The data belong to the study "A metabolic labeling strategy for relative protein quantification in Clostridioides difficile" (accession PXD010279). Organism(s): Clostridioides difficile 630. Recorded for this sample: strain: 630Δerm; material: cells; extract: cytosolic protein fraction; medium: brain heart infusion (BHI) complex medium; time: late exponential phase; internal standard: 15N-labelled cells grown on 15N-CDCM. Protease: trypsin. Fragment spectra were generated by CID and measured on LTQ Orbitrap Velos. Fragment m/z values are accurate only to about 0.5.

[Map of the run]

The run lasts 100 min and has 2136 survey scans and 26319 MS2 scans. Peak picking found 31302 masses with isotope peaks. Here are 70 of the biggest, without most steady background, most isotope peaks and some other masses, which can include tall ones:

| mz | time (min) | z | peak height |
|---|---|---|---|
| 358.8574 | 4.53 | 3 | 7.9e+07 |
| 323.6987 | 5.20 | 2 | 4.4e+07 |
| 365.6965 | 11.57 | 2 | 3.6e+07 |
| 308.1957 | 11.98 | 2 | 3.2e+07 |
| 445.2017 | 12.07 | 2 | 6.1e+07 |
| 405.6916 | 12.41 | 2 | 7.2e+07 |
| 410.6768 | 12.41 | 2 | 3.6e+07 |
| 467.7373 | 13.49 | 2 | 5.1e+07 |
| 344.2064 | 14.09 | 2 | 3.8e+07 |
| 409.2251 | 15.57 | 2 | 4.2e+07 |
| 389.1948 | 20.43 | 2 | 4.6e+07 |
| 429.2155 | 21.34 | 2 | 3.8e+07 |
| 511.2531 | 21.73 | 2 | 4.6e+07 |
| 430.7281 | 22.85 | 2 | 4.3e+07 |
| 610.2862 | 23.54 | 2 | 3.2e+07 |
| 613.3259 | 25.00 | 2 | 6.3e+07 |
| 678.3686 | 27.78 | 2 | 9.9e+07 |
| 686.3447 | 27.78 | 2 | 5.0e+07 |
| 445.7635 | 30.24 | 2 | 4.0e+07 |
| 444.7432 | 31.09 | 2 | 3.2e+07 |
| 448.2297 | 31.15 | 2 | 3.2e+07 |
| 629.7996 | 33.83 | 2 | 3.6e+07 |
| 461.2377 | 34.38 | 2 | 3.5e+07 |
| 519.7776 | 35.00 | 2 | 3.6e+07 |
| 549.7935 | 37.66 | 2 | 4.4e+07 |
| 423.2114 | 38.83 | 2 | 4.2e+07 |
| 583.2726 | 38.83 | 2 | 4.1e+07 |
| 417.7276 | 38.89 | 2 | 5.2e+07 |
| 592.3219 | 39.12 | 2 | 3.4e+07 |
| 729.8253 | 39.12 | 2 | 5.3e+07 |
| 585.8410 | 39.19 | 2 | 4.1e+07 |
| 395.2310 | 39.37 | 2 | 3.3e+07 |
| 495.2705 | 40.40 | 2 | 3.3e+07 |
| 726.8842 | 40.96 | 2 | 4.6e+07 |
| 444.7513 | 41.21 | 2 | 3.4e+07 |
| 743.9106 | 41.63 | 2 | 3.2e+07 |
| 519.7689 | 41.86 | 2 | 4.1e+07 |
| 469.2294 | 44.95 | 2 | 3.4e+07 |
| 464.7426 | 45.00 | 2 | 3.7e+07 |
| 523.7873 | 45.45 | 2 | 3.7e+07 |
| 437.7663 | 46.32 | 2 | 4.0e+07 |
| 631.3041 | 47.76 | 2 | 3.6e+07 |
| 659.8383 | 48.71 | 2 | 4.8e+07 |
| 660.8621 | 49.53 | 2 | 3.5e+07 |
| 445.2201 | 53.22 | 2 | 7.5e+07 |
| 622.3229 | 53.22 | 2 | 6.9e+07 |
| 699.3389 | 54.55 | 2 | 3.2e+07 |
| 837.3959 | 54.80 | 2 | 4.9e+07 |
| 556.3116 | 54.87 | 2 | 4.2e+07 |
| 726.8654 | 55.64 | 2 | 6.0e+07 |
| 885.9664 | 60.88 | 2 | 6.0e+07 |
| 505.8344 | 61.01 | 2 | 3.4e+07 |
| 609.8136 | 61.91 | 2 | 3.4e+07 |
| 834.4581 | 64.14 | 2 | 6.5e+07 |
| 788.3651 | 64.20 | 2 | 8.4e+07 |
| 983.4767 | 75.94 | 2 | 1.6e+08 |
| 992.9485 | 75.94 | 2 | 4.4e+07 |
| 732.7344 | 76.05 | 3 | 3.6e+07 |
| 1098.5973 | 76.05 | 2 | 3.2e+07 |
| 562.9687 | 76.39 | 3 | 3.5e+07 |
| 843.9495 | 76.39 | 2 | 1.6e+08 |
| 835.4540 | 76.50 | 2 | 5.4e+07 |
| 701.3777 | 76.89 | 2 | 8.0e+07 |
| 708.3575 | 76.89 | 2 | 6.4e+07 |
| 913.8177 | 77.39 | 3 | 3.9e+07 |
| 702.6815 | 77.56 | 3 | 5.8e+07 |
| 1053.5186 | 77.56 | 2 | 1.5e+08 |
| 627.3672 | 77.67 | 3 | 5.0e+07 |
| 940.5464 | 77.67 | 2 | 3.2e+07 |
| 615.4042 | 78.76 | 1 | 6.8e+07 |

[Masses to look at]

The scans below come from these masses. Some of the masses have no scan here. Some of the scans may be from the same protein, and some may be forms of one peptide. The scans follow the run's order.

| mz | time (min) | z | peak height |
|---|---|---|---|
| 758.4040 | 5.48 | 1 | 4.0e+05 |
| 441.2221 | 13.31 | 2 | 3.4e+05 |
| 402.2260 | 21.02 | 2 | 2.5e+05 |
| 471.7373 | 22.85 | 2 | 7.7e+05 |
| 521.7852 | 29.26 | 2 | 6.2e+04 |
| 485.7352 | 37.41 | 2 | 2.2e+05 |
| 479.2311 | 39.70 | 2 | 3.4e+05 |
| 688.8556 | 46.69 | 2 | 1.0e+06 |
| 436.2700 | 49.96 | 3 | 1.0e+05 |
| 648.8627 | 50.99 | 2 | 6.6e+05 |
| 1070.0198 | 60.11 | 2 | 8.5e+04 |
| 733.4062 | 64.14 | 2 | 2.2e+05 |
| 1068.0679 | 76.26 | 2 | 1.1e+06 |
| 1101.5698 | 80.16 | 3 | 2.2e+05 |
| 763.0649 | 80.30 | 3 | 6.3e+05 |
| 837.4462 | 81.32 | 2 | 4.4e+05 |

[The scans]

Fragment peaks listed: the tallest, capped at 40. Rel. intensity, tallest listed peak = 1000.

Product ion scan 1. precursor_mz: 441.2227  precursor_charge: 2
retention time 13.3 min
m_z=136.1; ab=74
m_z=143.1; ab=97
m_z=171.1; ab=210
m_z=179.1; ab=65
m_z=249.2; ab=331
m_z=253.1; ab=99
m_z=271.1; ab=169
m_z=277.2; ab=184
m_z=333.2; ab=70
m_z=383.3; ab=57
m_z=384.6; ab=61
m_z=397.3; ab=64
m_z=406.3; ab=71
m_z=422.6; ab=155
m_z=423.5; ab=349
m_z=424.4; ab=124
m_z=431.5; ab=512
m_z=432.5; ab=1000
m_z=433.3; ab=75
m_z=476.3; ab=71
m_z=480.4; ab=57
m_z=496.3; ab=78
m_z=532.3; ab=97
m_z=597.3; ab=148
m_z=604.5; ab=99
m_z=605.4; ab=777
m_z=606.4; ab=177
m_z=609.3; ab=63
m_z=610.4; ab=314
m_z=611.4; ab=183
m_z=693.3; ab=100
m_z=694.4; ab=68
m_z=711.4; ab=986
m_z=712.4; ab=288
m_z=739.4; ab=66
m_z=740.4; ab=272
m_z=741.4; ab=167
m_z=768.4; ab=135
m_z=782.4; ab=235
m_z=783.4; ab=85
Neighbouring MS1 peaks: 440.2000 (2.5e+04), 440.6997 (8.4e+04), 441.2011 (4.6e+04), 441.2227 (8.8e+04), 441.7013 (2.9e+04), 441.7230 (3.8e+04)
Marked peaks: 136.1 imm(Y), 143.1 a2, 171.1 b2, 333.2 y3, 432.5 precursor-18(2+), 496.3 y4, 532.3 b5-17, 597.3 y5, 606.4 b6, 693.3 y6-18, 711.4 y6, 712.4 y6 isotope, 782.4 y7, 783.4 y7 isotope
Call: VANTYGEK
Est. probability: 99%
From: Probable nitronate monooxygenase (CD630_21200, Q185Q7)

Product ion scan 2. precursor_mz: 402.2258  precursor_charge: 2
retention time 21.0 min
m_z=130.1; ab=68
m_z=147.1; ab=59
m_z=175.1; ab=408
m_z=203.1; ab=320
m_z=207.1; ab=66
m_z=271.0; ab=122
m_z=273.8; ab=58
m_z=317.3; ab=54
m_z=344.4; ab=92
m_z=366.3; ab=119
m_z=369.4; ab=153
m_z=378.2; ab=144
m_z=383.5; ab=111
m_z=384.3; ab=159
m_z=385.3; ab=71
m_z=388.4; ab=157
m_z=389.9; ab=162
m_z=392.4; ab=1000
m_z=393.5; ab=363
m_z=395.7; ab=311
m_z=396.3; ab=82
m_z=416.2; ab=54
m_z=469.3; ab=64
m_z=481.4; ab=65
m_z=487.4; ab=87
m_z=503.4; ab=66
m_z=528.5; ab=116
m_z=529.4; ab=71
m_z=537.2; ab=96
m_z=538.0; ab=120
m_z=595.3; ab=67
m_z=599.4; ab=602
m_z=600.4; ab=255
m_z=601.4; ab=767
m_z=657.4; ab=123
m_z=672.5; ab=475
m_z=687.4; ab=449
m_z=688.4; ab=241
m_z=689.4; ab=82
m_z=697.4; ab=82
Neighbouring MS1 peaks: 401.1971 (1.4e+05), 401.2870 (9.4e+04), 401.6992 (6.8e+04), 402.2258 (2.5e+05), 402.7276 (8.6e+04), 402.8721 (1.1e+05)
Marked peaks: 130.1 y1-17, 147.1 y1, 175.1 a2, 203.1 b2, 317.3 b3, 388.4 y3, 416.2 b4, 469.3 y4-18, 487.4 y4, 529.4 b5, 601.4 y5, 657.4 b6, 672.5 y6
Call: MANVIQK
Est. probability: 99%
From: Peptidase, M20 family (CD630_31830, Q181U8)

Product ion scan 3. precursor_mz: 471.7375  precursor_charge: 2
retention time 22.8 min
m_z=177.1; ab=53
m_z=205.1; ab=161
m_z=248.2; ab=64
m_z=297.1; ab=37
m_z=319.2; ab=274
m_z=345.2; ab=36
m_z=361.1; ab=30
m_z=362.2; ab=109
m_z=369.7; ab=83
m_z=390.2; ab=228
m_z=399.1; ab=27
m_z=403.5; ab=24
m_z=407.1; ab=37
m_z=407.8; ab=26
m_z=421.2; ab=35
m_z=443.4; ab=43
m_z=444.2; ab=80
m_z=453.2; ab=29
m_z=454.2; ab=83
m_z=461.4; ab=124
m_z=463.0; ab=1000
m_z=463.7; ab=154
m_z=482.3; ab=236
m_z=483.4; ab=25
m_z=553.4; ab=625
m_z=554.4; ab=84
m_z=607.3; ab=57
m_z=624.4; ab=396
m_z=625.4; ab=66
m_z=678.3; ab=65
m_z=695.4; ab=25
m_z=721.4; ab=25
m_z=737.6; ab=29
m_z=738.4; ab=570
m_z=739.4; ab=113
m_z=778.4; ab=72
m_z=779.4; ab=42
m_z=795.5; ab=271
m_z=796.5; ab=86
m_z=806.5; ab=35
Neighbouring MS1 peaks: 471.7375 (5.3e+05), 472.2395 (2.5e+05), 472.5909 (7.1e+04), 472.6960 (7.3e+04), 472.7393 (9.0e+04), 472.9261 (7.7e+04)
Marked peaks: 177.1 a2, 205.1 b2, 248.2 y2, 319.2 b3 or y3, 362.2 a4, 369.7 y7(2+), 390.2 b4, 443.4 b5-18, 444.2 b5-17, 461.4 b5, 463.0 precursor-18(2+), 482.3 y4, 483.4 y4 isotope, 553.4 y5, 554.4 y5 isotope, 624.4 y6, 625.4 y6 isotope, 678.3 b7-17, 695.4 b7, 721.4 y7-17, 738.4 y7, 739.4 y7 isotope, 795.5 y8, 796.5 b8
Call: FGNAAYATK
Est. probability: 99%
From: O-acetylhomoserine sulfhydrylase (metY, Q187D4)

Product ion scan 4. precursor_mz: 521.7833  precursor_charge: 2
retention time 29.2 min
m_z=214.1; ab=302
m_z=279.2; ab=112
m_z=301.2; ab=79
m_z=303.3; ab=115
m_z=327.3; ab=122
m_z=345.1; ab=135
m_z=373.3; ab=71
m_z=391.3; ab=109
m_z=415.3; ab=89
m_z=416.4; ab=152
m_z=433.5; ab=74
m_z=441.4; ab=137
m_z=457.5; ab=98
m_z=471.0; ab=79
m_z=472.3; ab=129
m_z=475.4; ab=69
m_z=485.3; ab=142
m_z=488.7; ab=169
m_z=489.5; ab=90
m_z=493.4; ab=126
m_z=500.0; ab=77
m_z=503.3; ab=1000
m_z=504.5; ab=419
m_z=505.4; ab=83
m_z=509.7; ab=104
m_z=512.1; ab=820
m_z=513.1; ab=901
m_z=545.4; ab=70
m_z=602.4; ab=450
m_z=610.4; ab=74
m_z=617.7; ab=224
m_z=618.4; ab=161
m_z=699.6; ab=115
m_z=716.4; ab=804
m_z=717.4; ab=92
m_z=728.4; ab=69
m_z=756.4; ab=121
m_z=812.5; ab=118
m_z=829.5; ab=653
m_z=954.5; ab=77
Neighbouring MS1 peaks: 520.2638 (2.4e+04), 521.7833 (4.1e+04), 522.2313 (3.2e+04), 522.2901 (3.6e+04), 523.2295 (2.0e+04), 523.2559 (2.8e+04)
Marked peaks: 214.1 b2, 303.3 y2, 327.3 b3, 415.3 y7(2+), 416.4 y3, 441.4 b4, 472.3 y8(2+), 513.1 precursor-18(2+), 545.4 y4, 602.4 y5, 610.4 b6-17, 716.4 y6, 717.4 y6 isotope, 812.5 y7-17, 829.5 y7
Call: VNINGEIQR
Est. probability: 99%
From: DUF3866 family protein (CD630_12190, Q18B83)

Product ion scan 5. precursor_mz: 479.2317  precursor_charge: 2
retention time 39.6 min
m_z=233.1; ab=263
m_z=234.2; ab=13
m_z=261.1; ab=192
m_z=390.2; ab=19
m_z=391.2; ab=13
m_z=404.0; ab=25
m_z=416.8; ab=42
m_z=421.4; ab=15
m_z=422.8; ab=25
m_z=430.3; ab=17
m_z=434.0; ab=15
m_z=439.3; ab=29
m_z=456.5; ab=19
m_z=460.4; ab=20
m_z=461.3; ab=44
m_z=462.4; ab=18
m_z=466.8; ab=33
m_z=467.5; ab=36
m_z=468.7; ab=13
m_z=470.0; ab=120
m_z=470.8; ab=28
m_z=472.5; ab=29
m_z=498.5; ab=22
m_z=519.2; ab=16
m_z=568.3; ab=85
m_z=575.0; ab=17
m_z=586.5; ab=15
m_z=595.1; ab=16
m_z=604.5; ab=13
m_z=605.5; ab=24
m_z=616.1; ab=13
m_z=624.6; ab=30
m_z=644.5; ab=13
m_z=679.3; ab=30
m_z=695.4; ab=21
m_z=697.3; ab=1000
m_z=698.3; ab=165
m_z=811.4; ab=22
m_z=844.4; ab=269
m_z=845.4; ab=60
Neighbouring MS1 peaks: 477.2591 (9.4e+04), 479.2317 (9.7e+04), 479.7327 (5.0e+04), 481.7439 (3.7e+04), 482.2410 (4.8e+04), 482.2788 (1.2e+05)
Marked peaks: 233.1 a2, 261.1 b2, 422.8 y6(2+), 439.3 y3, 470.0 precursor-18(2+), 519.2 b4, 568.3 y4, 679.3 y5-18, 697.3 y5, 698.3 y5 isotope, 811.4 b6, 844.4 y6, 845.4 y6 isotope
Call: IFEEYEK
Est. probability: 90%
Could also be: LFEEYEK (prob. 10%)
From: Radical SAM-family protein (CD630_27490, Q183I6)

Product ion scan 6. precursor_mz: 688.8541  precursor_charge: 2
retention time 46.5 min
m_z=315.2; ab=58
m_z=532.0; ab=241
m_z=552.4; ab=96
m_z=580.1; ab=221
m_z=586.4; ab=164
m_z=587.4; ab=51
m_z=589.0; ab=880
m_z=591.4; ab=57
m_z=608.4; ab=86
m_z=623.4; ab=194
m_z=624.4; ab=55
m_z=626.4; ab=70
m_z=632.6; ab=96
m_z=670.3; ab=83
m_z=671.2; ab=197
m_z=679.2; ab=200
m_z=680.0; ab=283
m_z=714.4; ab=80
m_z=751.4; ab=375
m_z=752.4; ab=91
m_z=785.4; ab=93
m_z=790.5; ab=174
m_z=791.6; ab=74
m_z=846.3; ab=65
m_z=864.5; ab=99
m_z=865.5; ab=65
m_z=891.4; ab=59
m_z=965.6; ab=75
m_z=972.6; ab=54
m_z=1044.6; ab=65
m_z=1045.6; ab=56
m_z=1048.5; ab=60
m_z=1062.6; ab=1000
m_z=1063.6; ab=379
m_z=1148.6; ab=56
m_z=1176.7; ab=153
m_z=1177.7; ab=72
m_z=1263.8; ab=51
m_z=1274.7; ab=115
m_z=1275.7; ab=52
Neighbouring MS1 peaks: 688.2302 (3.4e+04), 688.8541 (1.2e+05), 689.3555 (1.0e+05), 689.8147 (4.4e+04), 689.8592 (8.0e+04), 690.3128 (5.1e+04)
Marked peaks: 315.2 b3, 532.0 y9(2+), 552.4 y4, 580.1 y10-18(2+), 589.0 y10(2+), 608.4 b6-18, 623.4 y5, 624.4 y5 isotope, 626.4 b6, 632.6 y11(2+), 680.0 precursor-18(2+), 751.4 y6, 752.4 y6 isotope, 864.5 y7, 865.5 y7 isotope, 965.6 y8, 972.6 b9, 1044.6 y9-18, 1062.6 y9, 1063.6 y9 isotope, 1176.7 y10, 1177.7 y10 isotope, 1263.8 y11
Call: ISNPTIQAFEEK
Est. probability: 99%
From: O-acetylhomoserine sulfhydrylase (metY, Q187D4)

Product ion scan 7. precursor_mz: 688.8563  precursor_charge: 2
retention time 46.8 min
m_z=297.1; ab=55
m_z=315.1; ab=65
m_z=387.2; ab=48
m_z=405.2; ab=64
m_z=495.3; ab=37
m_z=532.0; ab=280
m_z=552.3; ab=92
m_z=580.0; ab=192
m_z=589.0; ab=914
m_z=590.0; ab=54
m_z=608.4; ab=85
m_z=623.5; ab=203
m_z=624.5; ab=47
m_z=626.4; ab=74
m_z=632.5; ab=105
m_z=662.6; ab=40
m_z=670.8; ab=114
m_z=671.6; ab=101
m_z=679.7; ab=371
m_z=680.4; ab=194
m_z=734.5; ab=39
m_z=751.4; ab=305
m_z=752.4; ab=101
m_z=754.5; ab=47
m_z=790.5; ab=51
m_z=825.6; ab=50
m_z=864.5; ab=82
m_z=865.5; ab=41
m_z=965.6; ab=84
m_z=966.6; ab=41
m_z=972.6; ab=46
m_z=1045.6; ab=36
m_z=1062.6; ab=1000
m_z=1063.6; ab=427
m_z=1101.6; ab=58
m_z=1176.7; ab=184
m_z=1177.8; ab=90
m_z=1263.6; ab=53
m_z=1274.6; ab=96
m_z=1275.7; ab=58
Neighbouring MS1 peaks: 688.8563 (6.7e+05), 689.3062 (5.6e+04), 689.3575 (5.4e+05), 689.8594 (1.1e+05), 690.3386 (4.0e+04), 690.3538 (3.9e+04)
The same precursor as scan 6 and at about the same time. The peaks in common include scan 6's y7, y8, y9, y9(2+), y10, y10(2+), y11 and y11(2+).
Marked peaks: 297.1 b3-18, 315.1 b3, 387.2 y3-18, 405.2 y3, 495.3 b5-18, 532.0 y9(2+), 552.3 y4, 580.0 y10-18(2+), 589.0 y10(2+), 608.4 b6-18, 623.5 y5 or y11-18(2+), 626.4 b6, 632.5 y11(2+), 679.7 precursor-18(2+), 734.5 y6-17, 751.4 y6, 752.4 y6 isotope, 754.5 b7, 825.6 b8, 864.5 y7, 865.5 y7 isotope, 965.6 y8, 966.6 y8 isotope, 972.6 b9, 1045.6 y9-17, 1062.6 y9, 1063.6 y9 isotope, 1101.6 b10, 1176.7 y10, 1177.8 y10 isotope, 1263.6 y11
Call: ISNPTIQAFEEK
Est. probability: 99%
From: O-acetylhomoserine sulfhydrylase (metY, Q187D4)

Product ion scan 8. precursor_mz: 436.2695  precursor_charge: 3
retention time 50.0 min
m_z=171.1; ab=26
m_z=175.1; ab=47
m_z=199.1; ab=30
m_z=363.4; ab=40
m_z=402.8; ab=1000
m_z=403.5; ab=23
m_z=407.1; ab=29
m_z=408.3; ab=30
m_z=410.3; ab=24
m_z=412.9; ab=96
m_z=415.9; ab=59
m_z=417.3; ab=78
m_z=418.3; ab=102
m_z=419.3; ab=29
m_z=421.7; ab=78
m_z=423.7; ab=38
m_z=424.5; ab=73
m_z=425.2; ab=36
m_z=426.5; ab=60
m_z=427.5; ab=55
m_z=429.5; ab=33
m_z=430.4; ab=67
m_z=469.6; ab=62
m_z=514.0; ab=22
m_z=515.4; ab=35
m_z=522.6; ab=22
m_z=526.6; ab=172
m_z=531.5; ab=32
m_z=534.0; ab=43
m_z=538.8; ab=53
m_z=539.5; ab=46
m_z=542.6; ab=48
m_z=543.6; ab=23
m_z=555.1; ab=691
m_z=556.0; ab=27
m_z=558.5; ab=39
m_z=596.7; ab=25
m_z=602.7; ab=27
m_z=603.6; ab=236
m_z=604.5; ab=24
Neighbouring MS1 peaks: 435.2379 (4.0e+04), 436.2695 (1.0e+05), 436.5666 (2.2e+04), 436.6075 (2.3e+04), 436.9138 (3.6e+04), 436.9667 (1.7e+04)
Marked peaks: 171.1 a2, 175.1 y1, 199.1 b2, 402.8 y11(3+), 412.9 y7(2+), 526.6 y9(2+), 555.1 y10(2+), 603.6 y11(2+)
Call: TPGNIVAIRPLR
Est. probability: 95%
From: Cell shape-determining protein MreB (mreB1, Q18CM0)

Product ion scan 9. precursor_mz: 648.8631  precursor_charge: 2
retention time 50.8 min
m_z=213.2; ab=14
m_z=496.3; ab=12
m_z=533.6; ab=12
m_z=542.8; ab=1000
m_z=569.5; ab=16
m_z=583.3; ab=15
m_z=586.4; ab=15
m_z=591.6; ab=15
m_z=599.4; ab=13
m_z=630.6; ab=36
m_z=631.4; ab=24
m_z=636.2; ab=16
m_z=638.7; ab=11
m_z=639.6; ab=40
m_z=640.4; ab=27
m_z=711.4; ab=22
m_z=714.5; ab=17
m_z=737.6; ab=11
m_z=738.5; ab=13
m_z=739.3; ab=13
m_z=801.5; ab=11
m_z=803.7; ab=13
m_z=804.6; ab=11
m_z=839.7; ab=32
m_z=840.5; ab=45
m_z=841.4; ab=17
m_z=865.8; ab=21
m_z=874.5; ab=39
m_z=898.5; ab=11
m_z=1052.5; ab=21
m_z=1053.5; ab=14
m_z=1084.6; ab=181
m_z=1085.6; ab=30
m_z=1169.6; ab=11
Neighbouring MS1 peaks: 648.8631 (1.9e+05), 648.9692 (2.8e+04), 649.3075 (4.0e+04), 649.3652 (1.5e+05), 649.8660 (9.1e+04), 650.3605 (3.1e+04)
Marked peaks: 496.3 y4, 542.8 y9(2+), 586.4 b5, 711.4 y6, 874.5 y7, 1084.6 y9, 1085.6 y9 isotope
Call: VLPLYQSTTFK
Est. probability: 99%
From: O-acetylhomoserine sulfhydrylase (metY, Q187D4)

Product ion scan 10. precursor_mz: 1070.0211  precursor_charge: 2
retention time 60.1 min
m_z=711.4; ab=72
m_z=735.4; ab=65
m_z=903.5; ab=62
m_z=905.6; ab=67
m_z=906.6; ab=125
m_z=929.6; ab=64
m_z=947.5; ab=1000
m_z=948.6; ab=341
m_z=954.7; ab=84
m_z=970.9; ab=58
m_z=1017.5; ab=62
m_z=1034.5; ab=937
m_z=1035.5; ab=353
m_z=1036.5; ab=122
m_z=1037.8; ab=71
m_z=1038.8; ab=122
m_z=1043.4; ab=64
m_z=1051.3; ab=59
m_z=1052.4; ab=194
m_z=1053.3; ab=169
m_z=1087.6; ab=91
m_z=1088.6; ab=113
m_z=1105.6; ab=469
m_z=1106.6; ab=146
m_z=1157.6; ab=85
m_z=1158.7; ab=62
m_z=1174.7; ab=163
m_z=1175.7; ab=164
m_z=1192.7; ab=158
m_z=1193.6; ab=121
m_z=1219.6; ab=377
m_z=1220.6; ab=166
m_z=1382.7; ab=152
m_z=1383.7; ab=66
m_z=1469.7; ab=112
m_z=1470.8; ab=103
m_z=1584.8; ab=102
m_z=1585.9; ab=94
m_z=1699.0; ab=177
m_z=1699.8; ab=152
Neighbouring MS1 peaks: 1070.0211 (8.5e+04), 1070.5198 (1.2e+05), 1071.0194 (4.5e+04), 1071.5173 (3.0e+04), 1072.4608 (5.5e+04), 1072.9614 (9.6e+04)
Marked peaks: 735.4 y7, 903.5 b8-17, 906.6 y17(2+), 929.6 y9-18, 947.5 y9, 948.6 y9 isotope, 1034.5 y10 or b9, 1087.6 b10-18 or y11-18, 1105.6 y11, 1106.6 y11 isotope, 1174.7 b11-18, 1175.7 b11-17, 1192.7 b11, 1193.6 b11 isotope, 1219.6 y12, 1220.6 y12 isotope, 1382.7 y13, 1383.7 y13 isotope, 1469.7 y14, 1470.8 y14 isotope, 1584.8 y15, 1585.9 y15 isotope, 1699.0 y16, 1699.8 y16 isotope
Call: LTIINDSYNASPDSMDAALK
Est. probability: 99%
From: UDP-N-acetylmuramoyl-tripeptide--D-alanyl-D-alanine ligase (murF, Q182Y9)

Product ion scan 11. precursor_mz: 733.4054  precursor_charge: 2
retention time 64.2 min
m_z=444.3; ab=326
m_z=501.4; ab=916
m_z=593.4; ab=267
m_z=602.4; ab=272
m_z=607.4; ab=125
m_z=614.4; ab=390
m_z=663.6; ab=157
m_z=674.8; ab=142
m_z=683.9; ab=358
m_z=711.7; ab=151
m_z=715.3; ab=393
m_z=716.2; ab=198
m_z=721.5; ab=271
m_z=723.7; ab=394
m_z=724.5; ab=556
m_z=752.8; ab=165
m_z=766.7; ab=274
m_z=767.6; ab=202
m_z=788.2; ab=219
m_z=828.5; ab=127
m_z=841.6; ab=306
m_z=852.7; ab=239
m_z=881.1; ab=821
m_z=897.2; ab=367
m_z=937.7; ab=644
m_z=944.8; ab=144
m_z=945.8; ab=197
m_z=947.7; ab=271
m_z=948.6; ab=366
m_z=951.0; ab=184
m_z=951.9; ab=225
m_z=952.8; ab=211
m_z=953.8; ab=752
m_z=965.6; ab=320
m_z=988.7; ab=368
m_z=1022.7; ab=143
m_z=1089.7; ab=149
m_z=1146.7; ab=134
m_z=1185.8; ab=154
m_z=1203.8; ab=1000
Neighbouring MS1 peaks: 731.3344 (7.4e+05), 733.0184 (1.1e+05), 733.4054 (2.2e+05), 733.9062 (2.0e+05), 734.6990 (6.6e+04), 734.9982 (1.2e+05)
Marked peaks: 444.3 y4, 501.4 y5, 593.4 y12-18(2+), 602.4 y12(2+), 607.4 b6-18, 614.4 y6, 683.9 y13(2+), 721.5 b7-18, 724.5 precursor-18(2+), 841.6 y8, 947.7 b9-18, 965.6 b9, 988.7 y9, 1022.7 b10, 1089.7 y10, 1146.7 y11, 1185.8 y12-18, 1203.8 y12
Call: VYGGTFNLLGPSLK
Est. probability: 99%
From: O-acetylhomoserine sulfhydrylase (metY, Q187D4)

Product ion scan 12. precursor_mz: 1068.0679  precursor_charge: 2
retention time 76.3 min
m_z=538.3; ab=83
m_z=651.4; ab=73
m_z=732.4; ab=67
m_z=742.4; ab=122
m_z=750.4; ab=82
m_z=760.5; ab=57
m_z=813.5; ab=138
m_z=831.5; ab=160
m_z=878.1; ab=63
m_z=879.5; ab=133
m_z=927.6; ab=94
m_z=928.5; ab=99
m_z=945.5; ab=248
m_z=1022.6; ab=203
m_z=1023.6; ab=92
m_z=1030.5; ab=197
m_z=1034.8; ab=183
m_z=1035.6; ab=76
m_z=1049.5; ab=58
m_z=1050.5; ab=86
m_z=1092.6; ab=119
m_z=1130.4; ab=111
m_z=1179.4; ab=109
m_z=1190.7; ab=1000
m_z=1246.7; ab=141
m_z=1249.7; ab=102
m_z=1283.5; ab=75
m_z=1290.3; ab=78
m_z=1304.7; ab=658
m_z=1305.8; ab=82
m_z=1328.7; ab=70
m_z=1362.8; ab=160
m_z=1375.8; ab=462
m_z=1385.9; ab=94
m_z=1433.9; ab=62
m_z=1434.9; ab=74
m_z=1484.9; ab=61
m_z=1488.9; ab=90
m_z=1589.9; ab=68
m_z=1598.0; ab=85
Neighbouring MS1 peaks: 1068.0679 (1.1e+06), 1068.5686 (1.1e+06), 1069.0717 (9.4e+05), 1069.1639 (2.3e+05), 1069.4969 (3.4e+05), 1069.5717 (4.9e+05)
Marked peaks: 538.3 y4, 651.4 y5, 742.4 b7-18, 750.4 y6, 760.5 b7, 813.5 b8-18, 831.5 b8, 879.5 y7, 927.6 b9-18, 928.5 b9-17, 945.5 b9, 1190.7 y10, 1304.7 y11, 1305.8 y11 isotope, 1375.8 y12, 1385.9 b13, 1484.9 b14, 1488.9 y13, 1589.9 y14, 1598.0 b15
Call: VVFAETLANPTLEVIDFEK
Est. probability: 99%
From: O-acetylhomoserine sulfhydrylase (metY, Q187D4)

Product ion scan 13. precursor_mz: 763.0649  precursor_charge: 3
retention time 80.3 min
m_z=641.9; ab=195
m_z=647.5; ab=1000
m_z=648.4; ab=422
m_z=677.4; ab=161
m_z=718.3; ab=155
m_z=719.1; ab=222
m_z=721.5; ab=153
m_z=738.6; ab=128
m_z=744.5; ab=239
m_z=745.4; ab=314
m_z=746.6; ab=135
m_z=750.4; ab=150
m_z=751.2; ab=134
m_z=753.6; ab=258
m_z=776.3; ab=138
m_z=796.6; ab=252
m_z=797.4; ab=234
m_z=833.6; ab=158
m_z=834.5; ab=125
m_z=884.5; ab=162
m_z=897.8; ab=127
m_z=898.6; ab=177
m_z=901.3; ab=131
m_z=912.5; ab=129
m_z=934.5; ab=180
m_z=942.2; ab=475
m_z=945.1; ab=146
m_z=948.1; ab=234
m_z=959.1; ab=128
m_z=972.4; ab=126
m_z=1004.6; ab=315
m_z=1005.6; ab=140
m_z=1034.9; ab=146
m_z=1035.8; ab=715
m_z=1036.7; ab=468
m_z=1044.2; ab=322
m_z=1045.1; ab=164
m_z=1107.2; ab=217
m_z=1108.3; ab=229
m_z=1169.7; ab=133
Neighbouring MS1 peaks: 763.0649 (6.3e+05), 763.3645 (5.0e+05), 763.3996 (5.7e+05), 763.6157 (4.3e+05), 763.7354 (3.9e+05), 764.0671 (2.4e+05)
Marked peaks: 641.9 b12(2+), 677.4 b13(2+), 912.5 b17(2+), 934.5 y8, 948.1 b18(2+), 1004.6 b19(2+), 1169.7 b11
Call: LSVGIENVEDLIADLNQALNF
Est. probability: 60%
From: O-acetylhomoserine sulfhydrylase (metY, Q187D4), if the peptide is right

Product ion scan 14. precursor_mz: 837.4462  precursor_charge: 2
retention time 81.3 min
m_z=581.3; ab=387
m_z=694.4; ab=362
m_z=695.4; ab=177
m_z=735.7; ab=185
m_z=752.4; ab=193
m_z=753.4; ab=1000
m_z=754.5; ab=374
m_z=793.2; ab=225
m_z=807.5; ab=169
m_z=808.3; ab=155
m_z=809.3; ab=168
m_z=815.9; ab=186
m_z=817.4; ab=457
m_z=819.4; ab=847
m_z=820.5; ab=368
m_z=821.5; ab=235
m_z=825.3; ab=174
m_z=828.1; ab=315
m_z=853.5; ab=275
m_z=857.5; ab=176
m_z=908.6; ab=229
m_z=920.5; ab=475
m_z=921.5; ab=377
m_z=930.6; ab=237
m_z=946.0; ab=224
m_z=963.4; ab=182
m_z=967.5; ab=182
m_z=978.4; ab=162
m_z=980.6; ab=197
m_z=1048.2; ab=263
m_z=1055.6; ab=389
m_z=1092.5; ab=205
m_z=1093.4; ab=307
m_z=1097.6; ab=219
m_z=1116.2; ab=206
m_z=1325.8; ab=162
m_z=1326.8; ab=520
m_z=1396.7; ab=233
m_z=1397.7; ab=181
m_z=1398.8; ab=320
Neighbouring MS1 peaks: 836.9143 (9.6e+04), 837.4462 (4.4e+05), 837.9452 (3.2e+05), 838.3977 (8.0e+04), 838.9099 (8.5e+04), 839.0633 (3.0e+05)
Marked peaks: 817.4 y7, 828.1 precursor-18(2+), 857.5 b8, 930.6 y8, 1326.8 b12, 1396.7 b13-17, 1397.7 b13-17 isotope
Call: LSTVEDVINELISEL
Est. probability: 30%
From: Probable nitronate monooxygenase (CD630_21200, Q185Q7), if the peptide is right

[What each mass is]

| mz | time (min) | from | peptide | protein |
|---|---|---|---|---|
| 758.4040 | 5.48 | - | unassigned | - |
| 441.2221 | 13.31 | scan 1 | VANTYGEK | Probable nitronate monooxygenase (Q185Q7) |
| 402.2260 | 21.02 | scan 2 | MANVIQK | Peptidase, M20 family (Q181U8) |
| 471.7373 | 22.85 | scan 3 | FGNAAYATK | metY |
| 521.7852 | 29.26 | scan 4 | VNINGEIQR | DUF3866 family protein (Q18B83) |
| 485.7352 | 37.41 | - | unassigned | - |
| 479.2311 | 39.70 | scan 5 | IFEEYEK | Radical SAM-family protein (Q183I6) |
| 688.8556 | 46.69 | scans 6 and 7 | ISNPTIQAFEEK | metY |
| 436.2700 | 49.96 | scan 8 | TPGNIVAIRPLR | mreB1 |
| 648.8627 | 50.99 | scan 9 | VLPLYQSTTFK | metY |
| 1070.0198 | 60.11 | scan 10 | LTIINDSYNASPDSMDAALK | murF |
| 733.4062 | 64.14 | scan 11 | VYGGTFNLLGPSLK | metY |
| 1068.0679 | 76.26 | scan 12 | VVFAETLANPTLEVIDFEK | metY |
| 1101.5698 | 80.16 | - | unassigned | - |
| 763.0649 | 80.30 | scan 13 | LSVGIENVEDLIADLNQALNF (uncertain) | metY, if the peptide is right |
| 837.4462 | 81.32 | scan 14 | LSTVEDVINELISEL (only a guess) | Probable nitronate monooxygenase (Q185Q7), if the peptide is right |

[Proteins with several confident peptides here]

- Scans 3, 6, 7, 9, 11 and 12: 5 peptides of O-acetylhomoserine sulfhydrylase (metY, Q187D4). These scans cover residues 22-32, 55-66, 106-119, 147-165 and 250-258 of its 421 residues. Scan 13 may belong here too.